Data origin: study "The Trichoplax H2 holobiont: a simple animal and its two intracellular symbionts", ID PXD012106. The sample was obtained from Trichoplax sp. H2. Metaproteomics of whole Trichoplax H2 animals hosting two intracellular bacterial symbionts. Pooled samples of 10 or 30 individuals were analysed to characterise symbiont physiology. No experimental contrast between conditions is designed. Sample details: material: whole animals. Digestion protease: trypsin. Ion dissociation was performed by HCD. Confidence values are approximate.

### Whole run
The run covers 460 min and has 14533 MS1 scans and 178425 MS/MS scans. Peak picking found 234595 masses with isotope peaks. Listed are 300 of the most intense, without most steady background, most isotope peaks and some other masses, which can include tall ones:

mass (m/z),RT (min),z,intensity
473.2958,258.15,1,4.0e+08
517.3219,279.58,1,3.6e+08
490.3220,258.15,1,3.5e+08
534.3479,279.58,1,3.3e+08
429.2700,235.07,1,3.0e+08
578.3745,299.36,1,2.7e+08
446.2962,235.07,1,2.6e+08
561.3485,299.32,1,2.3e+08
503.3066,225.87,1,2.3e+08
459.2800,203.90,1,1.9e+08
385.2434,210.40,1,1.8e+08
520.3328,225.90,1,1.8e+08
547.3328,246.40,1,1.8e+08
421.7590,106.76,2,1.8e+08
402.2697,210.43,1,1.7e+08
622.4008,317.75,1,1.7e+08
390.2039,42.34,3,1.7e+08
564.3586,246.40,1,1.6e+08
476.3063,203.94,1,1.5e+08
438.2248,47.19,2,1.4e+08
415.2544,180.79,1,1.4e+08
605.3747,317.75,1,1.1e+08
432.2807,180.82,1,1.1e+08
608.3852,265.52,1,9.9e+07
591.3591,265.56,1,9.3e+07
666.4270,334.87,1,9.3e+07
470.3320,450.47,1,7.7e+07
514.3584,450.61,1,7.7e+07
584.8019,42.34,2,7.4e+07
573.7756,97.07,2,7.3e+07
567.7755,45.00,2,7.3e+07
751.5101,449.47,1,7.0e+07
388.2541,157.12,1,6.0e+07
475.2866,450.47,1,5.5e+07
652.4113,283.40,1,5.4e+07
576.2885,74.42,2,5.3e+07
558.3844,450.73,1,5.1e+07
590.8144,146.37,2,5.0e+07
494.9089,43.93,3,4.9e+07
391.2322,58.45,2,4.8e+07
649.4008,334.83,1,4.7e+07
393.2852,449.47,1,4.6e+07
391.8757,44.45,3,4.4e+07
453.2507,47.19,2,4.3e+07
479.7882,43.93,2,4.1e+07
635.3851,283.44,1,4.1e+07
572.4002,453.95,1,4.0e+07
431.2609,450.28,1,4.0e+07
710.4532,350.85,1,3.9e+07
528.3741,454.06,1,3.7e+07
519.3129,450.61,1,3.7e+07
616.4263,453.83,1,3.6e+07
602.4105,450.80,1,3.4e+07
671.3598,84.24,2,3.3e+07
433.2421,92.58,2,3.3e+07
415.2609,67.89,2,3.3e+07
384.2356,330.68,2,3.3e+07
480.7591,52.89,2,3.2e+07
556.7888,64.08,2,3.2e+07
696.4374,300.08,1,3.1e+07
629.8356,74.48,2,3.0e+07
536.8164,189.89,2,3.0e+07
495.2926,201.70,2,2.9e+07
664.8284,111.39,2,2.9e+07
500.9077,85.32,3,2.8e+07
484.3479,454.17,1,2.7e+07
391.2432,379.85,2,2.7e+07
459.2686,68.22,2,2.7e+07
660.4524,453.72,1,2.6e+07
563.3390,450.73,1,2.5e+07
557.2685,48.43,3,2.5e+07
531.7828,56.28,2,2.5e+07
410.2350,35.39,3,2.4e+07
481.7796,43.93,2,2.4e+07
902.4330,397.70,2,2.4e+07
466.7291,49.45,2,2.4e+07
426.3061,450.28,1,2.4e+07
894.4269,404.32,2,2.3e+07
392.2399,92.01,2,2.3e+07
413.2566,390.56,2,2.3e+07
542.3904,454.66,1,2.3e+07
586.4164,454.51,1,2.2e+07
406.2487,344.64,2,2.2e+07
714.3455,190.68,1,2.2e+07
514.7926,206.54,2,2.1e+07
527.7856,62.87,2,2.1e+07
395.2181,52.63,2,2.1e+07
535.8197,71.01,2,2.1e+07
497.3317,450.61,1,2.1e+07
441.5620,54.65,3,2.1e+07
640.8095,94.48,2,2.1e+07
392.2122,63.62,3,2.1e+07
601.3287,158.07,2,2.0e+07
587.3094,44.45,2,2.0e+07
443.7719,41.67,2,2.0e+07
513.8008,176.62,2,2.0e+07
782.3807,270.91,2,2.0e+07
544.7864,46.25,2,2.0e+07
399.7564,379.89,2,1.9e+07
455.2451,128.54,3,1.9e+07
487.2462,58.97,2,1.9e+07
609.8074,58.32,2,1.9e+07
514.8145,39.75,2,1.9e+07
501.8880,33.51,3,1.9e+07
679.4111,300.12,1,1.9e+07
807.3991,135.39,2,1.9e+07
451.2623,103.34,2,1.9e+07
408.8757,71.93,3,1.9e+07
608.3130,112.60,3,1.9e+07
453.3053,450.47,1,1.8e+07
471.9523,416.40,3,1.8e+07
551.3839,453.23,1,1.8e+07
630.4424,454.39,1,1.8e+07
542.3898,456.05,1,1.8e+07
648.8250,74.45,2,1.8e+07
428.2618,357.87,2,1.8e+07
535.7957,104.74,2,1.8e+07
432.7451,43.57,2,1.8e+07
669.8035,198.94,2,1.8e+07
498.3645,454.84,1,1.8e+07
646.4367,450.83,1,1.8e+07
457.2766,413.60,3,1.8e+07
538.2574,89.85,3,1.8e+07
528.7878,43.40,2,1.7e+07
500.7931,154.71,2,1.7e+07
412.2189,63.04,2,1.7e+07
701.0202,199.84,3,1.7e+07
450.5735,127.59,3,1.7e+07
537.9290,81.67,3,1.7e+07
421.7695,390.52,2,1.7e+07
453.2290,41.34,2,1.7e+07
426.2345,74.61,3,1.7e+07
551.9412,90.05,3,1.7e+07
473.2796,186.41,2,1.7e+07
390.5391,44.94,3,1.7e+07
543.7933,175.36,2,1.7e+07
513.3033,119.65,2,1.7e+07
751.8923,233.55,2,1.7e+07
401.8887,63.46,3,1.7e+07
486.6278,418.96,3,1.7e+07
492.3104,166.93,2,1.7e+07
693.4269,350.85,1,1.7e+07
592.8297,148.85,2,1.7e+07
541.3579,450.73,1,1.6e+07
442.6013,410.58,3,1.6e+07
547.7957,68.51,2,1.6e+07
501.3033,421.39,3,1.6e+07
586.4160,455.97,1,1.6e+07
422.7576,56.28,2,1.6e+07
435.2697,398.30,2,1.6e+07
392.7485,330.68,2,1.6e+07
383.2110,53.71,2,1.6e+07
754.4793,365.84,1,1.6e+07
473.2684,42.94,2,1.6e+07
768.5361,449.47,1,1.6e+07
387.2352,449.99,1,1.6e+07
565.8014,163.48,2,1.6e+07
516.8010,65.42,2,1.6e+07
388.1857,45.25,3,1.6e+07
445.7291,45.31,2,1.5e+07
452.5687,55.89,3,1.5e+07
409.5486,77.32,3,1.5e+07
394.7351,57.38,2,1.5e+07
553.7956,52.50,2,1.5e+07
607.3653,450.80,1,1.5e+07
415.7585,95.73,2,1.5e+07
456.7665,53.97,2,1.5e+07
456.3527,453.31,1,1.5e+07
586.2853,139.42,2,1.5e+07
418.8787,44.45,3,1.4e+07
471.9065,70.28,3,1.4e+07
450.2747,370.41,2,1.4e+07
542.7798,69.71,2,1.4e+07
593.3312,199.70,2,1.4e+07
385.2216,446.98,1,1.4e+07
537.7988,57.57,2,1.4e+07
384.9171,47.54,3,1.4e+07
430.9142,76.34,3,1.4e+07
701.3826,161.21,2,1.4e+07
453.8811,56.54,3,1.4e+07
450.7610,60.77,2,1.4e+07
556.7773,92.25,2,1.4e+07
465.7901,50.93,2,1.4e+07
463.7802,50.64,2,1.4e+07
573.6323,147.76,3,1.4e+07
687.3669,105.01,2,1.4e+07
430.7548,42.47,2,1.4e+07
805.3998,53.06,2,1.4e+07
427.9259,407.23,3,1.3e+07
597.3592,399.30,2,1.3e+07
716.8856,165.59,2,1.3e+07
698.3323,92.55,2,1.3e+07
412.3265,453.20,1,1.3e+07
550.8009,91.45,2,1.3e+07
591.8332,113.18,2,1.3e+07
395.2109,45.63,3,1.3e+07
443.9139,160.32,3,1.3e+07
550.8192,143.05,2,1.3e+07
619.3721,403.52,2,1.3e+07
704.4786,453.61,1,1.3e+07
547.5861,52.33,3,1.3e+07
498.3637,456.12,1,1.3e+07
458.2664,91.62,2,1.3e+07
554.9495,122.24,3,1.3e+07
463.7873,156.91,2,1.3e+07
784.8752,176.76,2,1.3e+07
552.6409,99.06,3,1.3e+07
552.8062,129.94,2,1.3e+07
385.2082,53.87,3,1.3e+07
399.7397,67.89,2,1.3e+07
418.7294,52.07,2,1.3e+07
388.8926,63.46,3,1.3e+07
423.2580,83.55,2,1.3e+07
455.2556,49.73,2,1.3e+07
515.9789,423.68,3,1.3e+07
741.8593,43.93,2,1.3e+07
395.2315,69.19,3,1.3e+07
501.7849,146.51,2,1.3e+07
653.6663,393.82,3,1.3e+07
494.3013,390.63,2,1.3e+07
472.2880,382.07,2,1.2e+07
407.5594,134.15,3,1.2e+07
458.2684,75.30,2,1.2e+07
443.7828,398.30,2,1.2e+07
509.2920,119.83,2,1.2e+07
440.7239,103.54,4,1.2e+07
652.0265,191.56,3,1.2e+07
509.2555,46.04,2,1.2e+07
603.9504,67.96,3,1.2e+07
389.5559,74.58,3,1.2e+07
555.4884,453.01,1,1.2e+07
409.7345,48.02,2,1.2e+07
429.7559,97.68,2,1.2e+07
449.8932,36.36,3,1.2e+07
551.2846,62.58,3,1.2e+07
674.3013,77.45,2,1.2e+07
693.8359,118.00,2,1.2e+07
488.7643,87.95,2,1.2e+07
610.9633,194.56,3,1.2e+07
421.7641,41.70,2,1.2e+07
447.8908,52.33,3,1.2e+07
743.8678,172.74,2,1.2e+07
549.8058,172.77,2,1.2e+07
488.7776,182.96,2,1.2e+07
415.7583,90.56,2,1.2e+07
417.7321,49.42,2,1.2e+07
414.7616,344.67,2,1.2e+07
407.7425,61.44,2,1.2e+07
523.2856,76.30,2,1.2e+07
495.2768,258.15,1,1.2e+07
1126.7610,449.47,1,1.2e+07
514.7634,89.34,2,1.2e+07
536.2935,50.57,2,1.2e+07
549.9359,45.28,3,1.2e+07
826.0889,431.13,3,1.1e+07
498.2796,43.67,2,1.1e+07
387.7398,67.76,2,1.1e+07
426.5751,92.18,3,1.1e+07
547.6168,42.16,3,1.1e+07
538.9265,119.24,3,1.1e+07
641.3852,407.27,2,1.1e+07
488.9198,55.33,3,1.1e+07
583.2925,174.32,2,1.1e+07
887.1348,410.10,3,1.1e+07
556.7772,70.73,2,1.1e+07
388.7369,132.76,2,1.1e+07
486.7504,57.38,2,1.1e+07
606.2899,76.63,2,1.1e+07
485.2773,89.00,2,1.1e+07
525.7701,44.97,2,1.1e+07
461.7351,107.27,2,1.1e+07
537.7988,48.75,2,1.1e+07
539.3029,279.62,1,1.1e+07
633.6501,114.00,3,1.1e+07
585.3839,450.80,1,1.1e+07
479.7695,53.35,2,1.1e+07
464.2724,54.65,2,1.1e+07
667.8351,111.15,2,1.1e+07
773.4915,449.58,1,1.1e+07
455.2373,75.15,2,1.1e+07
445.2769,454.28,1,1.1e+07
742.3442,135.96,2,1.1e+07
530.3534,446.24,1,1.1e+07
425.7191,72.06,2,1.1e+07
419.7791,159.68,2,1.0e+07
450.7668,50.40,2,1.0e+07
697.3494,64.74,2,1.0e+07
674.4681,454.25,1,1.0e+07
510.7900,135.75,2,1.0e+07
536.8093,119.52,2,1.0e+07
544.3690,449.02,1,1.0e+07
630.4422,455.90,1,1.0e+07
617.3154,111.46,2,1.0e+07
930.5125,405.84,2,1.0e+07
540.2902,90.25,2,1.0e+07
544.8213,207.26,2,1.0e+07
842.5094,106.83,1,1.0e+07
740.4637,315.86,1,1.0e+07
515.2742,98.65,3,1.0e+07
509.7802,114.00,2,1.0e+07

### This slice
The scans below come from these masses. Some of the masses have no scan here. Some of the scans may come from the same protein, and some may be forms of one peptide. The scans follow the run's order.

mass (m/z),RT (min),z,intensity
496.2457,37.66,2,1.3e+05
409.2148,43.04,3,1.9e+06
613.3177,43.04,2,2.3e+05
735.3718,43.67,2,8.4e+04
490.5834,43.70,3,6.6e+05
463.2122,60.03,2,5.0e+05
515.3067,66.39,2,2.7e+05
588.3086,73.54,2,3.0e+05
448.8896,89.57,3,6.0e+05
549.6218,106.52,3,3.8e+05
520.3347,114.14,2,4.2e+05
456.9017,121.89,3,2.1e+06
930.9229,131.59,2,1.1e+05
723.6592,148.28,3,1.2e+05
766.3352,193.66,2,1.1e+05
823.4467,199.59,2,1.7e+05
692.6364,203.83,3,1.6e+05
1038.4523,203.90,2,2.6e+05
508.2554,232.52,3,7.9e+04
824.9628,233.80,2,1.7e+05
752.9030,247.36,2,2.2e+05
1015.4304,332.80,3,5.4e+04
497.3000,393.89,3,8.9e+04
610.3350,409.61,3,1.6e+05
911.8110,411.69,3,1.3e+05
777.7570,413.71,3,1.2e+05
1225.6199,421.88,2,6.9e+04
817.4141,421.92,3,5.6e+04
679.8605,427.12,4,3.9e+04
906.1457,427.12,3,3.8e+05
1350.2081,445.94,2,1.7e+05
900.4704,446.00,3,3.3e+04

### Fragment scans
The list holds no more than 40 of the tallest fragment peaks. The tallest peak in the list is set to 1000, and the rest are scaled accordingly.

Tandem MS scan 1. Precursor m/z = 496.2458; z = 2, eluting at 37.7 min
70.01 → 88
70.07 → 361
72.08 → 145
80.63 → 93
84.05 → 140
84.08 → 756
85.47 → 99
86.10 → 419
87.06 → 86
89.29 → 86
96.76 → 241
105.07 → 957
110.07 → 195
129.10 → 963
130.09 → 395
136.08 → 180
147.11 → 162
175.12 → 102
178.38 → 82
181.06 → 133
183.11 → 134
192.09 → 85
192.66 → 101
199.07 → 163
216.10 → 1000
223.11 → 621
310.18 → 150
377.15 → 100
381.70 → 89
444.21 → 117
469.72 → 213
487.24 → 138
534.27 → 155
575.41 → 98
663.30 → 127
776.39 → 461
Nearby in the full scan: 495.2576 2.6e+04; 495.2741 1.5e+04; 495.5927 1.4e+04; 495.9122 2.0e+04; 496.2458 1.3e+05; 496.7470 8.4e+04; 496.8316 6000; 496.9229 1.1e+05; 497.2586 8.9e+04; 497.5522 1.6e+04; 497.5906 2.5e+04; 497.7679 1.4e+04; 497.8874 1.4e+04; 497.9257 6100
Labelled peaks: 84.05 [imm E-H2O], 84.08 [imm K-NH3], 86.10 [imm L/I], 110.07 [imm H], 129.10 [y1-H2O], 130.09 [y1-NH3], 136.08 [imm Y], 147.11 [y1], 199.07 [b2-NH3], 216.10 [b2], 310.18 [y2], 487.24 [parent-H2O++], 534.27 [y4], 663.30 [y5], 776.39 [y6]
Top candidate: SQLESHYK (confident)
Source protein: SH3 domain-containing protein (TRIADDRAFT_53065, B3RN74, Trichoplax adhaerens)

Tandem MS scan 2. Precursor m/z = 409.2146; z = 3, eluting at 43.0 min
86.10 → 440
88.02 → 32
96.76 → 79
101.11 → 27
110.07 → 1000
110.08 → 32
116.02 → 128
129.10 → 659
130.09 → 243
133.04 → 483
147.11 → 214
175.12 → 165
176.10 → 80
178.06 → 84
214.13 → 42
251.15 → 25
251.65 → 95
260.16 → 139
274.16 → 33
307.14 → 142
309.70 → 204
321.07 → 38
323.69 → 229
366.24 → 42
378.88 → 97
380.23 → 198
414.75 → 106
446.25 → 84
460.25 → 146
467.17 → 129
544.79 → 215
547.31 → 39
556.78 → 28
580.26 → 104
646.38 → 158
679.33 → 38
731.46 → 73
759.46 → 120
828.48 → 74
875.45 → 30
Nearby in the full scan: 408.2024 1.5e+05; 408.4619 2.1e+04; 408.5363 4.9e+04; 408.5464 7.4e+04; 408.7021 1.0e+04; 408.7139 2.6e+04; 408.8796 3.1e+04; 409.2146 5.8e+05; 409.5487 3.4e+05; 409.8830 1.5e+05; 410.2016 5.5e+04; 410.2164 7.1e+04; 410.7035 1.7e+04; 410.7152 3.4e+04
Labelled peaks: 86.10 [imm L/I], 101.11 [imm K], 110.07 [imm H], 129.10 [y1-H2O], 130.09 [y1-NH3], 133.04 [imm C(cam)], 147.11 [y1], 176.10 [b3++], 214.13 [internal GR], 274.16 [b5++], 307.14 [y2], 321.07 [internal C(cam)C(cam)], 323.69 [b6++], 380.23 [b7++], 460.25 [b8++], 467.17 [y3], 544.79 [y9++], 547.31 [b5], 580.26 [y4], 646.38 [b6], 679.33 [y5], 731.46 [a7], 759.46 [b7], 875.45 [y7]
Top candidate: HGRPVVIC(cam)C(cam)K (confident)
Source protein: glutamine--fructose-6-phosphate transaminase (isomerizing) (TRIADDRAFT_49689, B3RLP7, Trichoplax adhaerens)

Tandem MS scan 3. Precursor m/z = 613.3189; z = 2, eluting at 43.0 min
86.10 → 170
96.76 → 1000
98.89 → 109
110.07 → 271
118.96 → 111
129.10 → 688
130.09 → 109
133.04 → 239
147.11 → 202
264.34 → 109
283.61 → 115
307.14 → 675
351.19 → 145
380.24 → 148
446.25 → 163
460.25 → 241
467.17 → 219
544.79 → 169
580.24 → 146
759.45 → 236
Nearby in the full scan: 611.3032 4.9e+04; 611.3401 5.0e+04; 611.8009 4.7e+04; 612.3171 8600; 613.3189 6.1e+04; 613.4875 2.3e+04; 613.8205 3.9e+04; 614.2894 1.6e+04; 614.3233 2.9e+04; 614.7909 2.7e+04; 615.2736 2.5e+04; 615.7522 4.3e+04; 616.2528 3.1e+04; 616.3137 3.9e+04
The same neutral mass as scan 2, in a different charge state and at about the same time. Recurring here: that scan's b7, b7++, b8++, y1, y2, y3 and y9++.
Labelled peaks: 86.10 [imm L/I], 110.07 [imm H], 129.10 [y1-H2O], 130.09 [y1-NH3], 133.04 [imm C(cam)], 147.11 [y1], 307.14 [y2], 351.19 [b3], 380.24 [b7++], 460.25 [b8++], 467.17 [y3], 544.79 [y9++], 759.45 [b7]
Top candidate: HGRPVVIC(cam)C(cam)K (confident)
Source protein: glutamine--fructose-6-phosphate transaminase (isomerizing) (TRIADDRAFT_49689, B3RLP7, Trichoplax adhaerens)

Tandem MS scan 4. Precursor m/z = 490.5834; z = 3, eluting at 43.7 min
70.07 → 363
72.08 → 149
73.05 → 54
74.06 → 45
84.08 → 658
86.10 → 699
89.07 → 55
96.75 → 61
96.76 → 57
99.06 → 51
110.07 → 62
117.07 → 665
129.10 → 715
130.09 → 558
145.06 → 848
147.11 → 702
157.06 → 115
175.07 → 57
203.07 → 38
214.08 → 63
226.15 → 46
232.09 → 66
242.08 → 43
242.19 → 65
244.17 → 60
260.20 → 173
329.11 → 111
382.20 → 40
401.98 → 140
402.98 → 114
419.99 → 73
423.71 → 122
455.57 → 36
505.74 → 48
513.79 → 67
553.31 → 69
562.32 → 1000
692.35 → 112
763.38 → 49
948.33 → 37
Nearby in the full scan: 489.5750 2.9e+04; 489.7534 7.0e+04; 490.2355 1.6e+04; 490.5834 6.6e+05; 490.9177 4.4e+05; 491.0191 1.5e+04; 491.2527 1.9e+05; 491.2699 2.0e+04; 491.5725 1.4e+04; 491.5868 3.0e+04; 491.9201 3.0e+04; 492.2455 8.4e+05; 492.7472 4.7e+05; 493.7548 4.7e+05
Labelled peaks: 70.07 [imm P], 72.08 [imm V], 74.06 [y1++], 84.08 [imm K-NH3], 86.10 [imm L/I], 110.07 [imm H], 117.07 [a2], 129.10 [y1-H2O], 130.09 [y1-NH3], 145.06 [b2], 147.11 [y1], 175.07 [internal SD-CO], 203.07 [internal SD], 214.08 [b3-H2O], 232.09 [b3], 242.19 [y2-H2O], 260.20 [y2], 329.11 [b4-H2O], 513.79 [y9++], 553.31 [y10-H2O++], 562.32 [y10++]
Top candidate: SGSDPSHRDVATLK (fairly confident)
Source protein: glutamine--fructose-6-phosphate transaminase (isomerizing) (TRIADDRAFT_49689, B3RLP7, Trichoplax adhaerens)

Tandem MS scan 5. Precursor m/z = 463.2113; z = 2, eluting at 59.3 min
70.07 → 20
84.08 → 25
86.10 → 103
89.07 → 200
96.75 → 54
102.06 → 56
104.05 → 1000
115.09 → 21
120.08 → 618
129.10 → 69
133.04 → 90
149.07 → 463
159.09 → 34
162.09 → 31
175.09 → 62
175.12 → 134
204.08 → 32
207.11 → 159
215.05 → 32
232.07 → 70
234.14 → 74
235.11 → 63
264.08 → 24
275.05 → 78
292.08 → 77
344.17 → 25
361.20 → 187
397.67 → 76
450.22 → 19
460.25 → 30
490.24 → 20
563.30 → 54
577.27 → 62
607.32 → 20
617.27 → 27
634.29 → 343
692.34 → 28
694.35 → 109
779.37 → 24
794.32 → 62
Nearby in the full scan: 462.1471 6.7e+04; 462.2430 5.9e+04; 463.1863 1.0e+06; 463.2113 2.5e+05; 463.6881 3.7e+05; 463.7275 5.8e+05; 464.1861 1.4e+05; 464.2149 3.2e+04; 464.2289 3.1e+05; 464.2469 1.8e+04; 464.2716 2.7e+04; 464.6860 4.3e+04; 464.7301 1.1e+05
Labelled peaks: 102.06 [imm E], 120.08 [imm F], 133.04 [imm C(cam)], 175.12 [y1], 204.08 [a2], 232.07 [b2], 460.25 [y4], 607.32 [y5], 694.35 [y6]
Top candidate: AC(cam)SFVGER (tentative)
Source protein: Copper transport protein ATOX1 (TRIADDRAFT_30441, B3S6Y9, Trichoplax adhaerens), if the peptide is right
Likely interfering peptide: MC(cam)GSEWR (2+, m/z 463.19): 292.08 [b2], 361.20 [y2], 490.24 [y3], 577.27 [y4], 634.29 [y5], 794.32 [y6]

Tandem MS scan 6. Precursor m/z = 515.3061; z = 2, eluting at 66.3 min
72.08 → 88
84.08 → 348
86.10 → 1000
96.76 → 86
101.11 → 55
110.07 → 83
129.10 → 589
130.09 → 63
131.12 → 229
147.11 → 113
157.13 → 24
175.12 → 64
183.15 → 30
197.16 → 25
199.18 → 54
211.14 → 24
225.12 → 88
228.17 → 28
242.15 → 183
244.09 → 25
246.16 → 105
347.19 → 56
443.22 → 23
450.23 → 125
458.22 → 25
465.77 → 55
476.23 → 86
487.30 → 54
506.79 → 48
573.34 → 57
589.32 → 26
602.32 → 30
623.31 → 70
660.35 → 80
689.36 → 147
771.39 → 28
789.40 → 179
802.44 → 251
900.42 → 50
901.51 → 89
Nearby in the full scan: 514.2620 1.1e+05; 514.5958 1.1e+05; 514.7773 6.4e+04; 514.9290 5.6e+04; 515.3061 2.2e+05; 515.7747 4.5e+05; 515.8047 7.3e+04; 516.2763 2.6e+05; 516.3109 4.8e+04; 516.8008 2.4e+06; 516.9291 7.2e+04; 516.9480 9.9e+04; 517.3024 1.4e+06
Labelled peaks: 72.08 [imm V], 84.08 [imm K-NH3], 86.10 [imm L/I], 101.11 [a1], 175.12 [y1], 211.14 [b2-NH3], 228.17 [b2], 487.30 [y5], 506.79 [parent-NH3++], 602.32 [y6], 689.36 [y7], 802.44 [y8], 901.51 [y9]
Top candidate: KVISDVVGGR (confident)
Source protein: Glycine cleavage system P protein (TRIADDRAFT_27926, B3S119, Trichoplax adhaerens)
Likely interfering peptide: LQEAIEAEK (2+, m/z 515.77): 147.11 [y1], 242.15 [b2], 347.19 [y3], 476.23 [y4], 589.32 [y5], 660.35 [y6], 789.40 [y7]

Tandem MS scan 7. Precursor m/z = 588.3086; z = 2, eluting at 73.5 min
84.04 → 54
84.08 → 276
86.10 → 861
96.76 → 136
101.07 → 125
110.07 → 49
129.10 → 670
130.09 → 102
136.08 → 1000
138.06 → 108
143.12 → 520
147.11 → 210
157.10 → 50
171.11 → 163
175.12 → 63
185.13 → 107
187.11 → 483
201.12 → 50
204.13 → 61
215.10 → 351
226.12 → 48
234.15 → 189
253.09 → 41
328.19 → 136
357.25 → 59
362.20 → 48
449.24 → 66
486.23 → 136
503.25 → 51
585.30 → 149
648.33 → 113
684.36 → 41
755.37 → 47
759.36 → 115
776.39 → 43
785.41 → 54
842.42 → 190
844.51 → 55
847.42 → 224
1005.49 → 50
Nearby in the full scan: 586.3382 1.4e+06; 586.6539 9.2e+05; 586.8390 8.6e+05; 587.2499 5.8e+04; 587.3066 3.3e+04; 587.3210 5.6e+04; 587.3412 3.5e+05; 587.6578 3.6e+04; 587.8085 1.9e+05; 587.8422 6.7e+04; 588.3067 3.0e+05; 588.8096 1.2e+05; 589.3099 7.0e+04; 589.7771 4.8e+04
Labelled peaks: nothing assigned
Top candidate: unknown

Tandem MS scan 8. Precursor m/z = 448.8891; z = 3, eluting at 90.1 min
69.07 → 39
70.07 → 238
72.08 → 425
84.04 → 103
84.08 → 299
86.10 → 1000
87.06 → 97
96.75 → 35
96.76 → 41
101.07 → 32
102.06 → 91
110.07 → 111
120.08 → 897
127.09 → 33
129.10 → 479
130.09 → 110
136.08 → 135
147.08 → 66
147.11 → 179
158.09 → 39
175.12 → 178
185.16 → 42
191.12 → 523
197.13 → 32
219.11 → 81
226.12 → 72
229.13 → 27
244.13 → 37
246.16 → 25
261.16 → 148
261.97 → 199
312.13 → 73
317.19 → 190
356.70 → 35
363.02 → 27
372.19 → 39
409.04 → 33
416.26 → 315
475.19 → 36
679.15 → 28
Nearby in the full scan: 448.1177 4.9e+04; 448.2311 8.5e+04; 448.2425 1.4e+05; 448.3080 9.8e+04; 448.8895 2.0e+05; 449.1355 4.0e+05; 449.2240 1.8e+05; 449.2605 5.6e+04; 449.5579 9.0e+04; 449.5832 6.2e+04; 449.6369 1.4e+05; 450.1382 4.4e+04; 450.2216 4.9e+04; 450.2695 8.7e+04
Labelled peaks: 70.07 [imm P], 72.08 [imm V], 84.04 [imm E-H2O], 86.10 [imm L/I], 102.06 [imm E], 110.07 [imm H], 136.08 [imm Y], 147.08 [a2], 158.09 [y1-NH3], 175.12 [y1], 229.13 [y2-NH3], 246.16 [y2], 312.13 [b3], 317.19 [y3], 416.26 [y4], 475.19 [b4]
Top candidate: SSHYPDEIVAAR (confident)
Source protein: glutamine--fructose-6-phosphate transaminase (isomerizing) (TRIADDRAFT_49689, B3RLP7, Trichoplax adhaerens)

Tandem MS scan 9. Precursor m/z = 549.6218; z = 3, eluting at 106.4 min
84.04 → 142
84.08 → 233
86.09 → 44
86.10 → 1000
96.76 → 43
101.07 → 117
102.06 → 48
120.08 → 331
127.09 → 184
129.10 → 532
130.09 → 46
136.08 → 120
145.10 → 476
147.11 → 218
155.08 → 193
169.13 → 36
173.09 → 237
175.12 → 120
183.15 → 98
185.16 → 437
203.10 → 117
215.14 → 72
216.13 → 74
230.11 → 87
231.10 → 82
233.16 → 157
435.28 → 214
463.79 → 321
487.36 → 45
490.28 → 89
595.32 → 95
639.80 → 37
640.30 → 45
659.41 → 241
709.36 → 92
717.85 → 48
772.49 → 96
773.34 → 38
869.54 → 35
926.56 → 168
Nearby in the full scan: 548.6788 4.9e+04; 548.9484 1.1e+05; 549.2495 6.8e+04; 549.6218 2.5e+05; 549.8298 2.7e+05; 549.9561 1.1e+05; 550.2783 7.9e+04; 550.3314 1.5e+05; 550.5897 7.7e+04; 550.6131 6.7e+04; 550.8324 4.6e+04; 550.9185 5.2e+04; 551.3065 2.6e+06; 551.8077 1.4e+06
Labelled peaks: 84.04 [imm E-H2O], 84.08 [imm K-NH3], 86.10 [imm L/I], 102.06 [imm E], 120.08 [imm F], 175.12 [y1], 185.16 [a2], 490.28 [y4], 639.80 [y11++], 640.30 [y11++ 13C], 717.85 [y13++]
Top candidate: VIGVSKDTENNPAFR (fairly confident)
Source protein: Glycine cleavage system P protein (TRIADDRAFT_27926, B3S119, Trichoplax adhaerens)
Likely interfering peptide: TAGPIGDVLKK (2+, m/z 549.83): 147.11 [y1], 173.09 [b2], 230.11 [b3], 487.36 [y4], 659.41 [y6], 926.56 [y9]

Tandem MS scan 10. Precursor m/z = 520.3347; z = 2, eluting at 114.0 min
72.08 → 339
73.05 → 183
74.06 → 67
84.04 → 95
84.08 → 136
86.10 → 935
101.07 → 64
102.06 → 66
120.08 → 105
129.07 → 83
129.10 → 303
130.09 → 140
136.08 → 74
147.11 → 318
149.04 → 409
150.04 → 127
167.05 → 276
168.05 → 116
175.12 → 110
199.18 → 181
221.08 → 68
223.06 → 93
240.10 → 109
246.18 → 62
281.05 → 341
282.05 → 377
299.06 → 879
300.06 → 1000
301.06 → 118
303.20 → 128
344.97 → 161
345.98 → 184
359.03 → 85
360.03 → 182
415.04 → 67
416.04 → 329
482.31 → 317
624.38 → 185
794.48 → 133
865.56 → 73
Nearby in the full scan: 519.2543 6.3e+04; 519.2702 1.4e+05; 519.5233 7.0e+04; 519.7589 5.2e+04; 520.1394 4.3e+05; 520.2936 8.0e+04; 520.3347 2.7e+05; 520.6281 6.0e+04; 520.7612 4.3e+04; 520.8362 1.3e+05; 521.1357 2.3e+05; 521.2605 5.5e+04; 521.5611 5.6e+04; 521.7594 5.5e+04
Labelled peaks: 72.08 [imm V], 84.08 [imm K-NH3], 86.10 [imm L/I], 129.10 [y1-H2O], 130.09 [y1-NH3], 147.11 [y1], 246.18 [y2], 303.20 [y3], 624.38 [b6], 794.48 [b8], 865.56 [y9-H2O]
Top candidate: RGSPLLIGVK (fairly confident)
Source protein: glutamine--fructose-6-phosphate transaminase (isomerizing) (TRIADDRAFT_49689, B3RLP7, Trichoplax adhaerens)

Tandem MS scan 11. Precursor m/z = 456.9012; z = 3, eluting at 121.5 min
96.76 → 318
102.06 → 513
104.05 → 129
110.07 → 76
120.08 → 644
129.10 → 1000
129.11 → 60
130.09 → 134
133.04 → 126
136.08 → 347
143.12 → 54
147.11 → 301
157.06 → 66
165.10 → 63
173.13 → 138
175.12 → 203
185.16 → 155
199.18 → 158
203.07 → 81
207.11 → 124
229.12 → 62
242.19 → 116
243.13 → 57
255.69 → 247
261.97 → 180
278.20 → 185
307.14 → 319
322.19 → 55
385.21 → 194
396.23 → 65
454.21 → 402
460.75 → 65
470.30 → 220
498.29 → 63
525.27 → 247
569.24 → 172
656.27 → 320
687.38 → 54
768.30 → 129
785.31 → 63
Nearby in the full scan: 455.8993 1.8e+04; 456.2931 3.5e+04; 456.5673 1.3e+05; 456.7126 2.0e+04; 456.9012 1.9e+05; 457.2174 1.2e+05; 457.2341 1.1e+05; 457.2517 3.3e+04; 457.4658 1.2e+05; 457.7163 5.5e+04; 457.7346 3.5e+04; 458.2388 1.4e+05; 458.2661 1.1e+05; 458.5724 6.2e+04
Labelled peaks: nothing assigned
Top candidate: unidentified

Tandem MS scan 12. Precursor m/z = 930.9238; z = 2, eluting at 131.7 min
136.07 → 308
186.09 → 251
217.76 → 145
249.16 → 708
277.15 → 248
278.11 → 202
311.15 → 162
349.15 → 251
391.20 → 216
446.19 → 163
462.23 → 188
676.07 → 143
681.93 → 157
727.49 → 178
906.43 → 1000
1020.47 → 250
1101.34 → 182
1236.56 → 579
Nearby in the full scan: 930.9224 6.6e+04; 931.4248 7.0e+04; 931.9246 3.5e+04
Labelled peaks: 136.07 [imm Y], 186.09 [internal NA], 249.16 [a2], 277.15 [b2], 278.11 [internal YN], 349.15 [internal YNA], 391.20 [b3], 462.23 [b4], 906.43 [y8], 1020.47 [y9], 1236.56 [y11]
Top candidate: LYNAYSENPNYGDVNK (fairly confident)
Source protein: SH3 domain-containing protein (TRIADDRAFT_53065, B3RN74, Trichoplax adhaerens)

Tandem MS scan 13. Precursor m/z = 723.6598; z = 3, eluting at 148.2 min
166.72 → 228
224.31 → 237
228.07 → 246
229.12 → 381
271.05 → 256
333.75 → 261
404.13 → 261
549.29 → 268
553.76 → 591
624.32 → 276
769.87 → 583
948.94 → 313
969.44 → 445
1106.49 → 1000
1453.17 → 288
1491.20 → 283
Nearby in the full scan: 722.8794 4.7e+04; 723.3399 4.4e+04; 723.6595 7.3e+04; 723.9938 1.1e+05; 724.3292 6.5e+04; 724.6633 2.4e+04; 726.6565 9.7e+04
Labelled peaks: 553.76 [y9++], 769.87 [y13++], 969.44 [y8], 1106.49 [y9]
Top candidate: SGENNEFSVVHNGIC(cam)TNYK (tentative)
Source protein: glutamine--fructose-6-phosphate transaminase (isomerizing) (TRIADDRAFT_49689, B3RLP7, Trichoplax adhaerens), if the peptide is right

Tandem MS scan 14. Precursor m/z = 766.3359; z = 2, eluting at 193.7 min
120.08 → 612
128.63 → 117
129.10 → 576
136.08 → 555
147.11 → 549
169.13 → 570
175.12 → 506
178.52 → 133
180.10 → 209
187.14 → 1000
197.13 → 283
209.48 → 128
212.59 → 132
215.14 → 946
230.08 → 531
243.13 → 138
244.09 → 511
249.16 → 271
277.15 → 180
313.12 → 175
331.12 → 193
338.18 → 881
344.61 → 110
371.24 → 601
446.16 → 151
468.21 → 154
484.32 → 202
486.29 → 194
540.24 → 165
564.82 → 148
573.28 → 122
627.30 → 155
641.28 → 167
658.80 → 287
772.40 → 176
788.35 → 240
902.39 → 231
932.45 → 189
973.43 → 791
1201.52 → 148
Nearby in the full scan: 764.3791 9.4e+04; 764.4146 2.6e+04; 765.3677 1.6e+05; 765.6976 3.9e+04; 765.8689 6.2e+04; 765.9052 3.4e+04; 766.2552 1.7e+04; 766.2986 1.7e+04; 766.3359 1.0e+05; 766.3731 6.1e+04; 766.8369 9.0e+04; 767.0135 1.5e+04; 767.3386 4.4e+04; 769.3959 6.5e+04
Labelled peaks: 120.08 [imm F], 136.08 [imm Y], 175.12 [y1], 230.08 [b2], 313.12 [b3-H2O], 331.12 [b3], 338.18 [y2], 446.16 [b4], 540.24 [y4], 641.28 [y5], 788.35 [y6], 902.39 [y7], 973.43 [y8], 1201.52 [y10]
Top candidate: DNTDIANFTSDYR (confident)
Source protein: SH3 domain-containing protein (TRIADDRAFT_53065, B3RN74, Trichoplax adhaerens)

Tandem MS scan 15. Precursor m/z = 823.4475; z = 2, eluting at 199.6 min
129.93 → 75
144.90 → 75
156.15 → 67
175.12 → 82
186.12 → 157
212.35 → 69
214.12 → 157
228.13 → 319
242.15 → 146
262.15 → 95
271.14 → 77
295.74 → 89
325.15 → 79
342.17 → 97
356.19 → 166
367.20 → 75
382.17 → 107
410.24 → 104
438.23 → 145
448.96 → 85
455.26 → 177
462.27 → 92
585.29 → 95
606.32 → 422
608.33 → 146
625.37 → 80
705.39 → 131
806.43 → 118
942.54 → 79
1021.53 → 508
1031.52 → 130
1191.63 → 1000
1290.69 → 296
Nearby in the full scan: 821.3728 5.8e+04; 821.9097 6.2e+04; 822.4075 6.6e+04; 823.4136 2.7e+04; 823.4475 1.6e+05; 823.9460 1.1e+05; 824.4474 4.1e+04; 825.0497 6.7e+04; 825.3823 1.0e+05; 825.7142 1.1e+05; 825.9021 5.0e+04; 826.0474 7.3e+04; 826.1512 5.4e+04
Labelled peaks: 175.12 [y1], 186.12 [internal NV-CO], 214.12 [internal NV], 228.13 [internal LN], 242.15 [b3], 262.15 [y2], 271.14 [internal NVG], 356.19 [b4], 438.23 [b5-NH3], 455.26 [b5], 462.27 [y4], 606.32 [y6], 608.33 [b7-NH3], 625.37 [b7], 705.39 [y7], 806.43 [y8], 1021.53 [y10], 1191.63 [y12], 1290.69 [y13]
Top candidate: GALNVGITNTVGSSISR (confident)
Source protein: glutamine--fructose-6-phosphate transaminase (isomerizing) (TRIADDRAFT_49689, B3RLP7, Trichoplax adhaerens)

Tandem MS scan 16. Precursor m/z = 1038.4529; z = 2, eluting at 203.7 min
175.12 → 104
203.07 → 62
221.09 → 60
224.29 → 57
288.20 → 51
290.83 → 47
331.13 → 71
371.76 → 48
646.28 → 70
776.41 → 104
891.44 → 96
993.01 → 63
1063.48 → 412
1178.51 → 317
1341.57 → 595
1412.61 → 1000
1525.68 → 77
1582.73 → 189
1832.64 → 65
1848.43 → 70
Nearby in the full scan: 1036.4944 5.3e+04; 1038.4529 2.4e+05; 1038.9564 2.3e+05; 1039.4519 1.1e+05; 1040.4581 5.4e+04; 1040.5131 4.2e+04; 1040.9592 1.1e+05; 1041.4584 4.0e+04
Labelled peaks: 175.12 [y1], 203.07 [internal DS], 221.09 [b2], 288.20 [y2], 646.28 [b7-H2O], 776.41 [y6], 891.44 [y7], 1063.48 [y9], 1178.51 [y10], 1341.57 [y11], 1412.61 [y12], 1525.68 [y13], 1582.73 [y14]
Top candidate: GYDSAGIAYDGDDNTC(cam)IIR (confident)
Source protein: glutamine--fructose-6-phosphate transaminase (isomerizing) (TRIADDRAFT_49689, B3RLP7, Trichoplax adhaerens)

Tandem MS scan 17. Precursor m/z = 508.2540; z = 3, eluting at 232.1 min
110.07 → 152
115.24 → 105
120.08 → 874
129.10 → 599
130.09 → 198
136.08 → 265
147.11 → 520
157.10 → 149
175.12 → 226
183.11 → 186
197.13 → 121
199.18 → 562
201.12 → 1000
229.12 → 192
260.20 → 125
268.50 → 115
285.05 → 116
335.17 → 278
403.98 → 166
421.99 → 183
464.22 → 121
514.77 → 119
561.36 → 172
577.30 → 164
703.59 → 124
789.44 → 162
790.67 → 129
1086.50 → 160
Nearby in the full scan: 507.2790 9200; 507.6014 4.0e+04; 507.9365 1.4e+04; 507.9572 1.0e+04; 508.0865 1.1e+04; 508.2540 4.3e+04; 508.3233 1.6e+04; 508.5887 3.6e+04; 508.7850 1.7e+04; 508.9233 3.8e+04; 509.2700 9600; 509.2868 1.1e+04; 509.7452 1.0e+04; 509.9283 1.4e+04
Labelled peaks: nothing assigned
Top candidate: unidentified

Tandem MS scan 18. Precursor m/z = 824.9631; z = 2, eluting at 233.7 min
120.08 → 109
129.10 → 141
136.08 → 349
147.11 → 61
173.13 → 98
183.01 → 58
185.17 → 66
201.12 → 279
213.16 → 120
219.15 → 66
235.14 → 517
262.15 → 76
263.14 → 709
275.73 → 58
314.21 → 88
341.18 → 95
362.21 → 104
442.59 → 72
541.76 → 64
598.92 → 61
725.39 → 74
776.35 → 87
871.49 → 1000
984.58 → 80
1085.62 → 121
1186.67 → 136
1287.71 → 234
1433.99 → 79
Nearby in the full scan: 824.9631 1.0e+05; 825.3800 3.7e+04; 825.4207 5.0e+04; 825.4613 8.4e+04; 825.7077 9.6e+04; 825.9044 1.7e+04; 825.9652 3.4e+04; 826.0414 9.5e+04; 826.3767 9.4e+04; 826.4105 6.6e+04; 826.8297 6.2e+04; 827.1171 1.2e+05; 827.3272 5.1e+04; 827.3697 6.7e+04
Labelled peaks: 129.10 [y1-H2O], 136.08 [imm Y], 147.11 [y1], 201.12 [y2-NH3], 235.14 [a2], 263.14 [b2], 314.21 [y3-NH3], 362.21 [b3], 871.49 [y8], 984.58 [y9], 1085.62 [y10], 1186.67 [y11], 1287.71 [y12]
Top candidate: VYVTTTLPSENILAK (confident)
Source protein: Copper transport protein ATOX1 (TRIADDRAFT_30441, B3S6Y9, Trichoplax adhaerens)

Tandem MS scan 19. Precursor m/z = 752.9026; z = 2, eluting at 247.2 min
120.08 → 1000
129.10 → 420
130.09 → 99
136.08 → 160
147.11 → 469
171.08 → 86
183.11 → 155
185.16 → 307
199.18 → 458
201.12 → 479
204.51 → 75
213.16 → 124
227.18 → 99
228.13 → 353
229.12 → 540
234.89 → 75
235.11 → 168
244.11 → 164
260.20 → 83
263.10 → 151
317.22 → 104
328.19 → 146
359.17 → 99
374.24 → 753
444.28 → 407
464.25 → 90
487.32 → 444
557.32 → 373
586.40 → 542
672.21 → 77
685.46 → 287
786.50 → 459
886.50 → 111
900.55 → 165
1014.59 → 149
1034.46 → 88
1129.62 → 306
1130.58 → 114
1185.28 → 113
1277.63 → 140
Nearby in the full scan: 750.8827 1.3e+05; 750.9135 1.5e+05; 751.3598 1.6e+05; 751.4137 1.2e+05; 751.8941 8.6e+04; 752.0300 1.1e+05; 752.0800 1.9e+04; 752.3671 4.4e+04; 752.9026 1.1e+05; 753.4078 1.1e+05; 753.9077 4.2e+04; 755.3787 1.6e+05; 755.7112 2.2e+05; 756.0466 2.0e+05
Labelled peaks: 120.08 [imm F], 129.10 [y1-H2O], 130.09 [y1-NH3], 147.11 [y1], 185.16 [internal VL-CO], 201.12 [a2], 213.16 [internal VL], 228.13 [internal LGG], 229.12 [b2], 235.11 [internal DF-CO], 260.20 [y2], 263.10 [internal DF], 317.22 [y3], 374.24 [y4], 487.32 [y5], 586.40 [y6], 685.46 [y7], 900.55 [y9], 1014.59 [y10], 1129.62 [y11]
Top candidate: IDFDNNTVVLGGIK (confident)
Source protein: glutamine--fructose-6-phosphate transaminase (isomerizing) (TRIADDRAFT_49689, B3RLP7, Trichoplax adhaerens)

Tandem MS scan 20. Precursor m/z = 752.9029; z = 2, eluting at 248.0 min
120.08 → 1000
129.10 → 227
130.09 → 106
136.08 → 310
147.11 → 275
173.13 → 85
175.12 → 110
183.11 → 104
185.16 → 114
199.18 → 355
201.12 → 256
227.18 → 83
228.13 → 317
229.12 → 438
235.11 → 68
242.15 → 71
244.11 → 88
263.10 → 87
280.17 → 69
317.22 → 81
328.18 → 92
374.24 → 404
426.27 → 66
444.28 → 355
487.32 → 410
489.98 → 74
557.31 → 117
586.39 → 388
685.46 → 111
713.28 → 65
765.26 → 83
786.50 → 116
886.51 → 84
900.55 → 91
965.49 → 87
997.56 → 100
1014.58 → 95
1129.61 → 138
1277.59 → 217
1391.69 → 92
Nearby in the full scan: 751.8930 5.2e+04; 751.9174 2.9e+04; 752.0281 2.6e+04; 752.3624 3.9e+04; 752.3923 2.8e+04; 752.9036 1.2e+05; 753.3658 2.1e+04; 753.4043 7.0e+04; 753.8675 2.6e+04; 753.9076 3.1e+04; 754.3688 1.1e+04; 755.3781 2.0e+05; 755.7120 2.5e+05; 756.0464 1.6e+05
The same precursor as scan 19. Shared peaks include scan 19's y3, y4, y5, y6, y7, y9, y10 and y11.
Labelled peaks: 120.08 [imm F], 129.10 [y1-H2O], 130.09 [y1-NH3], 147.11 [y1], 201.12 [a2], 228.13 [internal LGG], 229.12 [b2], 235.11 [internal DF-CO], 263.10 [internal DF], 317.22 [y3], 374.24 [y4], 487.32 [y5], 586.39 [y6], 685.46 [y7], 786.50 [y8], 900.55 [y9], 997.56 [y10-NH3], 1014.58 [y10], 1129.61 [y11], 1391.69 [y13]
Top candidate: IDFDNNTVVLGGIK (confident)
Source protein: glutamine--fructose-6-phosphate transaminase (isomerizing) (TRIADDRAFT_49689, B3RLP7, Trichoplax adhaerens)

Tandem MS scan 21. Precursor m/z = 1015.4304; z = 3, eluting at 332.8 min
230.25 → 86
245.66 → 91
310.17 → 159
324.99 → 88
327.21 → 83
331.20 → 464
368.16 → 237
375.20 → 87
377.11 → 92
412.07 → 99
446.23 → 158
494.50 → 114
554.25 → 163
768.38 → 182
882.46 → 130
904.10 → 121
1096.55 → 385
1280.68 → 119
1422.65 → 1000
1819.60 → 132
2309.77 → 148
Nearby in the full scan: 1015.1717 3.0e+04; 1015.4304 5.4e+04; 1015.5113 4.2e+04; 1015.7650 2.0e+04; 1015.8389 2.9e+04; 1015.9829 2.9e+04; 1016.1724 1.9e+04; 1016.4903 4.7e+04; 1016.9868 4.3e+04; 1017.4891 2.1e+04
Labelled peaks: nothing assigned
Top candidate: unidentified

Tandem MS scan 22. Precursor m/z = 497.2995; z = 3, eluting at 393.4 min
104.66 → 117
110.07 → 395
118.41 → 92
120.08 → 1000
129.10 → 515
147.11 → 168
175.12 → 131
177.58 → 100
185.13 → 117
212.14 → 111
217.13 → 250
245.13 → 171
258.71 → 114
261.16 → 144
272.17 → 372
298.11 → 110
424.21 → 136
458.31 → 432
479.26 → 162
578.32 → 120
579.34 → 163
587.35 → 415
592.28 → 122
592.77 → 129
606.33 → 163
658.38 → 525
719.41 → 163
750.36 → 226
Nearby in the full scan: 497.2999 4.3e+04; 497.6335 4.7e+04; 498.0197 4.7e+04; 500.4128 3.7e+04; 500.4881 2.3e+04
Labelled peaks: 110.07 [imm H], 175.12 [y1], 458.31 [y4], 587.35 [y5], 606.33 [b6], 658.38 [y6], 719.41 [b7]
Top candidate: VHNAALLLAEGLLR (fairly confident)
Source protein: Glycine cleavage system P protein (TRIADDRAFT_27926, B3S119, Trichoplax adhaerens)

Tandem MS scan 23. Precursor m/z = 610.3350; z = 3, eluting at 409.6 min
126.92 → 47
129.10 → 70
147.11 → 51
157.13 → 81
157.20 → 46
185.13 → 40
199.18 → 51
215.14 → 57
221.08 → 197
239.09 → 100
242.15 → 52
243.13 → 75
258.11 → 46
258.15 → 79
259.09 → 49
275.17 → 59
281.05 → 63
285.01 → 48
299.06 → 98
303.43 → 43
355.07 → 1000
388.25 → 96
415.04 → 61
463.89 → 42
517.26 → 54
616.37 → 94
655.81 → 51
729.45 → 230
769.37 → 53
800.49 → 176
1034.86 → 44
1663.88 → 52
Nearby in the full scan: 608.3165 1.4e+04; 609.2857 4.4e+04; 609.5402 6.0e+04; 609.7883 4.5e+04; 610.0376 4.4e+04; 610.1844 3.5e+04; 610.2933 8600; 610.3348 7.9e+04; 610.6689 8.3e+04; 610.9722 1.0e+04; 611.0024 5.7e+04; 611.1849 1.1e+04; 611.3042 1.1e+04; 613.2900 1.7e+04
Labelled peaks: 129.10 [y1-H2O], 147.11 [y1], 258.15 [y2-NH3], 275.17 [y2], 388.25 [y3], 616.37 [y5], 729.45 [y6], 769.37 [b7-H2O], 800.49 [y7]
Top candidate: SSQELIEELALDILQK (fairly confident)
Source protein: AAA+ ATPase domain-containing protein (TRIADDRAFT_52992, B3RN07, Trichoplax adhaerens)

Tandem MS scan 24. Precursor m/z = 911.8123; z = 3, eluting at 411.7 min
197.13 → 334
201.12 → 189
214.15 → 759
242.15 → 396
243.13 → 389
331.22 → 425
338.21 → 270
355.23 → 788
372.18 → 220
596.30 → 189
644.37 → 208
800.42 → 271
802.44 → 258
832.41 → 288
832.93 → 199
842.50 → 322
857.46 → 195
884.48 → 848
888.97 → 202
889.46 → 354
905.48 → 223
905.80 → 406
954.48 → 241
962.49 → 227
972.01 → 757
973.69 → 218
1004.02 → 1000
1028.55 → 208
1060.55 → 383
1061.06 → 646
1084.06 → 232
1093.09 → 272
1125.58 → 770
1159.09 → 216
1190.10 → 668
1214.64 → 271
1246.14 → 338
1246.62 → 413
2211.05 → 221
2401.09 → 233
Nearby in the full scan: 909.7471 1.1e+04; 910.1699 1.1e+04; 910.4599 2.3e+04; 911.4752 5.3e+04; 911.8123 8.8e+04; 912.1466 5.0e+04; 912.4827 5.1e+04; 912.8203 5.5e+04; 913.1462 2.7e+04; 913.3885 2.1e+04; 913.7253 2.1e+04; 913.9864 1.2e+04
Labelled peaks: 214.15 [a2], 242.15 [b2], 331.22 [y2], 338.21 [b3-NH3], 355.23 [b3], 372.18 [internal LEE], 596.30 [b5-NH3], 800.42 [y14-CH4SO++], 832.41 [y14++], 888.97 [y15++], 889.46 [y15++ 13C], 905.48 [parent-H2O+++], 905.80 [parent-NH3+++], 972.01 [y17-CH4SO++], 1004.02 [y17++], 1060.55 [y18++], 1246.14 [y21++]
Top candidate: QLLEELTELPVM(ox)VELASDFLDRR via the M+1 peak (fairly confident)
Source protein: glutamine--fructose-6-phosphate transaminase (isomerizing) (TRIADDRAFT_49689, B3RLP7, Trichoplax adhaerens)

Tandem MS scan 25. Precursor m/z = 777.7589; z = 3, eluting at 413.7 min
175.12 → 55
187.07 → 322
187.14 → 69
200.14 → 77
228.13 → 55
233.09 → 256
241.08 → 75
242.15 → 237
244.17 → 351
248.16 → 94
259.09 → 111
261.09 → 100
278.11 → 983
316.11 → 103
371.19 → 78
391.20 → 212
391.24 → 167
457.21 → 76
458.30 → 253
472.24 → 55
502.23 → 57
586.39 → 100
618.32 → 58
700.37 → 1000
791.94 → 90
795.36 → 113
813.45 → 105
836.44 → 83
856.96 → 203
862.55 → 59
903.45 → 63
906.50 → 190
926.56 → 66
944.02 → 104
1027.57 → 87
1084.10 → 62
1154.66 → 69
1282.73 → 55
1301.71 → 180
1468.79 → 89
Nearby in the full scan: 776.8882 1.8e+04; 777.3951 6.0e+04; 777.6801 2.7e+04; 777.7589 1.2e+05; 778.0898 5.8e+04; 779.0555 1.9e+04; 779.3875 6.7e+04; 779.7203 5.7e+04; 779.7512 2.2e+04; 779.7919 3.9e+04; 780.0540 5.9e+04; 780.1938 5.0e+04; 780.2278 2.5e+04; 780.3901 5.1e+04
Labelled peaks: 187.07 [internal AD], 200.14 [internal NL-CO], 228.13 [internal NL], 242.15 [internal LQ], 244.17 [y2], 261.09 [b2-NH3], 278.11 [b2], 391.20 [b3], 391.24 [y3], 457.21 [internal PPDF], 472.24 [internal DIDK], 502.23 [b4-NH3], 618.32 [b5], 700.37 [y6], 813.45 [y7], 856.96 [y15++], 906.50 [y16++], 1084.10 [y19++], 1282.73 [y11], 1468.79 [y13]
Top candidate: YNLQVMIADIDKLLPPDFPK via the M+1 peak (fairly confident)
Source protein: SH3 domain-containing protein (TRIADDRAFT_53065, B3RN74, Trichoplax adhaerens)

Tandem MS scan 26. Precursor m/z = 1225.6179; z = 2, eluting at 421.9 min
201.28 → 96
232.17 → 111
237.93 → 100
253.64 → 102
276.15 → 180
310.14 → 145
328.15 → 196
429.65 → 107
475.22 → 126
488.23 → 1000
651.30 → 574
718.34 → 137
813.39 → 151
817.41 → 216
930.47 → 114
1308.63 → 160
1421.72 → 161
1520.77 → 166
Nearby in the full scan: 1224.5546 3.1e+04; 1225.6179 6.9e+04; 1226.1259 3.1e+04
Labelled peaks: 276.15 [y2], 310.14 [internal PTE-H2O], 328.15 [internal PTE], 475.22 [internal PTEF], 488.23 [y4], 651.30 [y5], 813.39 [b8-H2O], 930.47 [b9], 1308.63 [y11], 1421.72 [y12], 1520.77 [y13]
Top candidate: (ac)-AVPTEFSGVVLSLENTIYPDEK (fairly confident)
Source protein: Cyclin-like domain-containing protein (TRIADDRAFT_37896, B3S094, Trichoplax adhaerens)

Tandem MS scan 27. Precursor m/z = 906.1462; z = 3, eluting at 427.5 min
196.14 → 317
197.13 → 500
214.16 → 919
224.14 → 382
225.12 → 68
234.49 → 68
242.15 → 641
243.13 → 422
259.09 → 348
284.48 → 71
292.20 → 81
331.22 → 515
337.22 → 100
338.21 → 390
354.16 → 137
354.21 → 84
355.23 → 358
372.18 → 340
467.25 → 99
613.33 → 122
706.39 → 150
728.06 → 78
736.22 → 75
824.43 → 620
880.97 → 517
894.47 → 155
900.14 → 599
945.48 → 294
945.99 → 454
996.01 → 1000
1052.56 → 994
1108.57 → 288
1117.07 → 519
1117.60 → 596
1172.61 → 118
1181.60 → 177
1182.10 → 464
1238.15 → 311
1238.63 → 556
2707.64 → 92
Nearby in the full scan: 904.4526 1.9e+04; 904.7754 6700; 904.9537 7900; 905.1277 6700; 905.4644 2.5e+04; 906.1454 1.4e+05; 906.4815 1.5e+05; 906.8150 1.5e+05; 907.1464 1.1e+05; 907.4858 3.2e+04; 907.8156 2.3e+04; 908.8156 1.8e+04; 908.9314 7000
Labelled peaks: 197.13 [internal PV], 214.16 [a2], 224.14 [b2-H2O], 225.12 [b2-NH3], 242.15 [b2], 243.13 [internal LE], 259.09 [internal EE], 331.22 [y2], 337.22 [b3-H2O], 338.21 [b3-NH3], 354.16 [internal LEE-H2O], 355.23 [b3], 372.18 [internal LEE], 467.25 [b4-NH3], 613.33 [b5], 706.39 [y5], 824.43 [y14++], 880.97 [y15++], 900.14 [parent-H2O+++], 945.48 [y16++], 945.99 [y16++ 13C], 996.01 [y17++], 1052.56 [y18++], 1108.57 [y19-NH3++], 1117.07 [y19++], 1172.61 [y20-H2O++], 1181.60 [y20++], 1182.10 [y20++ 13C], 1238.15 [y21++]
Top candidate: QLLEELTELPVMVELASDFLDRR (fairly confident)
Source protein: glutamine--fructose-6-phosphate transaminase (isomerizing) (TRIADDRAFT_49689, B3RLP7, Trichoplax adhaerens)

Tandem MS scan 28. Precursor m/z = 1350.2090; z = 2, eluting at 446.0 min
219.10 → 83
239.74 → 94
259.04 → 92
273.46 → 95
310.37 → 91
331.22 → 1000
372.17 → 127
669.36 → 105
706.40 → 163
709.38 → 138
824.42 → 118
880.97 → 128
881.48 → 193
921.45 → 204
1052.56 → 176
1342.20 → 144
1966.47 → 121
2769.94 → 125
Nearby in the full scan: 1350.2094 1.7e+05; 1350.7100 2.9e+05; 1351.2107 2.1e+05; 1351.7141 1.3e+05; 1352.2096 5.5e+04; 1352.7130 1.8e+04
Compared with scan 27, the neutral mass is about 17.01 Da lighter. Shared peaks include scan 27's y2, y5, y14++ and y15++.
Labelled peaks: 331.22 [y2], 669.36 [internal PVMVEL], 706.40 [y5], 709.38 [b6], 824.42 [y14++], 880.97 [y15++], 881.48 [y15++ 13C], 921.45 [b8-H2O], 1052.56 [b9]
Top candidate: (pyro)-QLLEELTELPVMVELASDFLDRR (tentative)
Source protein: glutamine--fructose-6-phosphate transaminase (isomerizing) (TRIADDRAFT_49689, B3RLP7, Trichoplax adhaerens), if the peptide is right

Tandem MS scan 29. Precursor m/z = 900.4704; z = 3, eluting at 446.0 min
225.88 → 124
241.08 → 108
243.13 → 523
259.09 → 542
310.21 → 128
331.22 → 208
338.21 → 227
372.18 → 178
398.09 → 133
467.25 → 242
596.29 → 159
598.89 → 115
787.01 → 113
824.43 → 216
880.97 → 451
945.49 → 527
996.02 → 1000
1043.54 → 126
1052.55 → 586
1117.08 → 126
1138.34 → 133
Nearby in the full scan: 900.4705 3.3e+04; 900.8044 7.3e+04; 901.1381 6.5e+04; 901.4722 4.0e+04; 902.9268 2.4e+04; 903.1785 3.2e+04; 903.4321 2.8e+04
Against scan 27, the neutral mass is about 17.03 Da lighter. Recurring here: scan 27's y2, y14++, y15++, y16++, y17++ and y19++. Shifted by that mass: scan 27's b3 to 338.21, b5 to 596.29.
Labelled peaks: 241.08 [internal EE-H2O], 243.13 [internal LE], 259.09 [internal EE], 310.21 [a3], 331.22 [y2], 338.21 [b3], 372.18 [internal LEE], 467.25 [b4], 596.29 [b5], 824.43 [y14++], 880.97 [y15++], 945.49 [y16++], 996.02 [y17++], 1043.54 [y18-H2O++], 1052.55 [b9], 1117.08 [y19++]
Top candidate: (pyro)-QLLEELTELPVMVELASDFLDRR (fairly confident)
Source protein: glutamine--fructose-6-phosphate transaminase (isomerizing) (TRIADDRAFT_49689, B3RLP7, Trichoplax adhaerens)

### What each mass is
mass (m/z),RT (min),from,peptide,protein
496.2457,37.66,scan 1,SQLESHYK,SH3 domain-containing protein (B3RN74)
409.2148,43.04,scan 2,HGRPVVIC(cam)C(cam)K,glutamine--fructose-6-phosphate transaminase (isomerizing) (B3RLP7)
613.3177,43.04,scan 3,HGRPVVIC(cam)C(cam)K,glutamine--fructose-6-phosphate transaminase (isomerizing) (B3RLP7)
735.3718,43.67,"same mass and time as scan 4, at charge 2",SGSDPSHRDVATLK,glutamine--fructose-6-phosphate transaminase (isomerizing) (B3RLP7)
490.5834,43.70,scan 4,SGSDPSHRDVATLK,glutamine--fructose-6-phosphate transaminase (isomerizing) (B3RLP7)
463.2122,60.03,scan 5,AC(cam)SFVGER (uncertain),"Copper transport protein ATOX1 (B3S6Y9), if the peptide is right"
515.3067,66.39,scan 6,KVISDVVGGR,Glycine cleavage system P protein (B3S119)
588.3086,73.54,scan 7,unlabelled,-
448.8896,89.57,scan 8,SSHYPDEIVAAR,glutamine--fructose-6-phosphate transaminase (isomerizing) (B3RLP7)
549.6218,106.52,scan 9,VIGVSKDTENNPAFR,Glycine cleavage system P protein (B3S119)
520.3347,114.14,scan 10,RGSPLLIGVK,glutamine--fructose-6-phosphate transaminase (isomerizing) (B3RLP7)
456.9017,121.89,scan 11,unlabelled,-
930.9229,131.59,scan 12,LYNAYSENPNYGDVNK,SH3 domain-containing protein (B3RN74)
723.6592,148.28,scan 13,SGENNEFSVVHNGIC(cam)TNYK (uncertain),"glutamine--fructose-6-phosphate transaminase (isomerizing) (B3RLP7), if the peptide is right"
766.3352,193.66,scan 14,DNTDIANFTSDYR,SH3 domain-containing protein (B3RN74)
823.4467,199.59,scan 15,GALNVGITNTVGSSISR,glutamine--fructose-6-phosphate transaminase (isomerizing) (B3RLP7)
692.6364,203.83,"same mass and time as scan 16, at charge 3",GYDSAGIAYDGDDNTC(cam)IIR,glutamine--fructose-6-phosphate transaminase (isomerizing) (B3RLP7)
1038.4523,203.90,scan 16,GYDSAGIAYDGDDNTC(cam)IIR,glutamine--fructose-6-phosphate transaminase (isomerizing) (B3RLP7)
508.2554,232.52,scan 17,unlabelled,-
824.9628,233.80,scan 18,VYVTTTLPSENILAK,Copper transport protein ATOX1 (B3S6Y9)
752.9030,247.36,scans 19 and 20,IDFDNNTVVLGGIK,glutamine--fructose-6-phosphate transaminase (isomerizing) (B3RLP7)
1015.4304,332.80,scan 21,unlabelled,-
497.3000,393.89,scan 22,VHNAALLLAEGLLR,Glycine cleavage system P protein (B3S119)
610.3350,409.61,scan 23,SSQELIEELALDILQK,AAA+ ATPase domain-containing protein (B3RN07)
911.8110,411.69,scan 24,QLLEELTELPVM(ox)VELASDFLDRR via the M+1 peak,glutamine--fructose-6-phosphate transaminase (isomerizing) (B3RLP7)
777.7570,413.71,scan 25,YNLQVMIADIDKLLPPDFPK via the M+1 peak,SH3 domain-containing protein (B3RN74)
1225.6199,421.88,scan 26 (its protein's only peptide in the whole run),(ac)-AVPTEFSGVVLSLENTIYPDEK,Cyclin-like domain-containing protein (B3S094) (rests on one peptide)
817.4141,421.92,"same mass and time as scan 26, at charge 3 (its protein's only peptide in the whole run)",(ac)-AVPTEFSGVVLSLENTIYPDEK,Cyclin-like domain-containing protein (B3S094) (rests on one peptide)
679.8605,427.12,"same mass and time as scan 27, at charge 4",QLLEELTELPVMVELASDFLDRR,glutamine--fructose-6-phosphate transaminase (isomerizing) (B3RLP7)
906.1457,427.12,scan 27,QLLEELTELPVMVELASDFLDRR,glutamine--fructose-6-phosphate transaminase (isomerizing) (B3RLP7)
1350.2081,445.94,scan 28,(pyro)-QLLEELTELPVMVELASDFLDRR (uncertain),"glutamine--fructose-6-phosphate transaminase (isomerizing) (B3RLP7), if the peptide is right"
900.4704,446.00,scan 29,(pyro)-QLLEELTELPVMVELASDFLDRR,glutamine--fructose-6-phosphate transaminase (isomerizing) (B3RLP7)

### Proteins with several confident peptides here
- Scans 1, 12, 14 and 25: 4 peptides of SH3 domain-containing protein (TRIADDRAFT_53065, B3RN74, Trichoplax adhaerens). These scans cover residues 106-113, 339-354, 374-393 and 431-443 of its 499 residues.
- Scans 2, 3, 4, 8, 10, 15, 16, 19, 20, 24, 27 and 29: 8 peptides of glutamine--fructose-6-phosphate transaminase (isomerizing) (TRIADDRAFT_49689, B3RLP7, Trichoplax adhaerens). These scans cover residues 34-52, 184-205, 292-305, 339-352, 381-403, 435-451 and 608-617 of its 676 residues. Scans 13 and 28 may belong here too.
- Scans 6, 9 and 22: 3 peptides of Glycine cleavage system P protein (TRIADDRAFT_27926, B3S119, Trichoplax adhaerens). These scans cover residues 307-321, 370-383 and 470-479 of its 990 residues.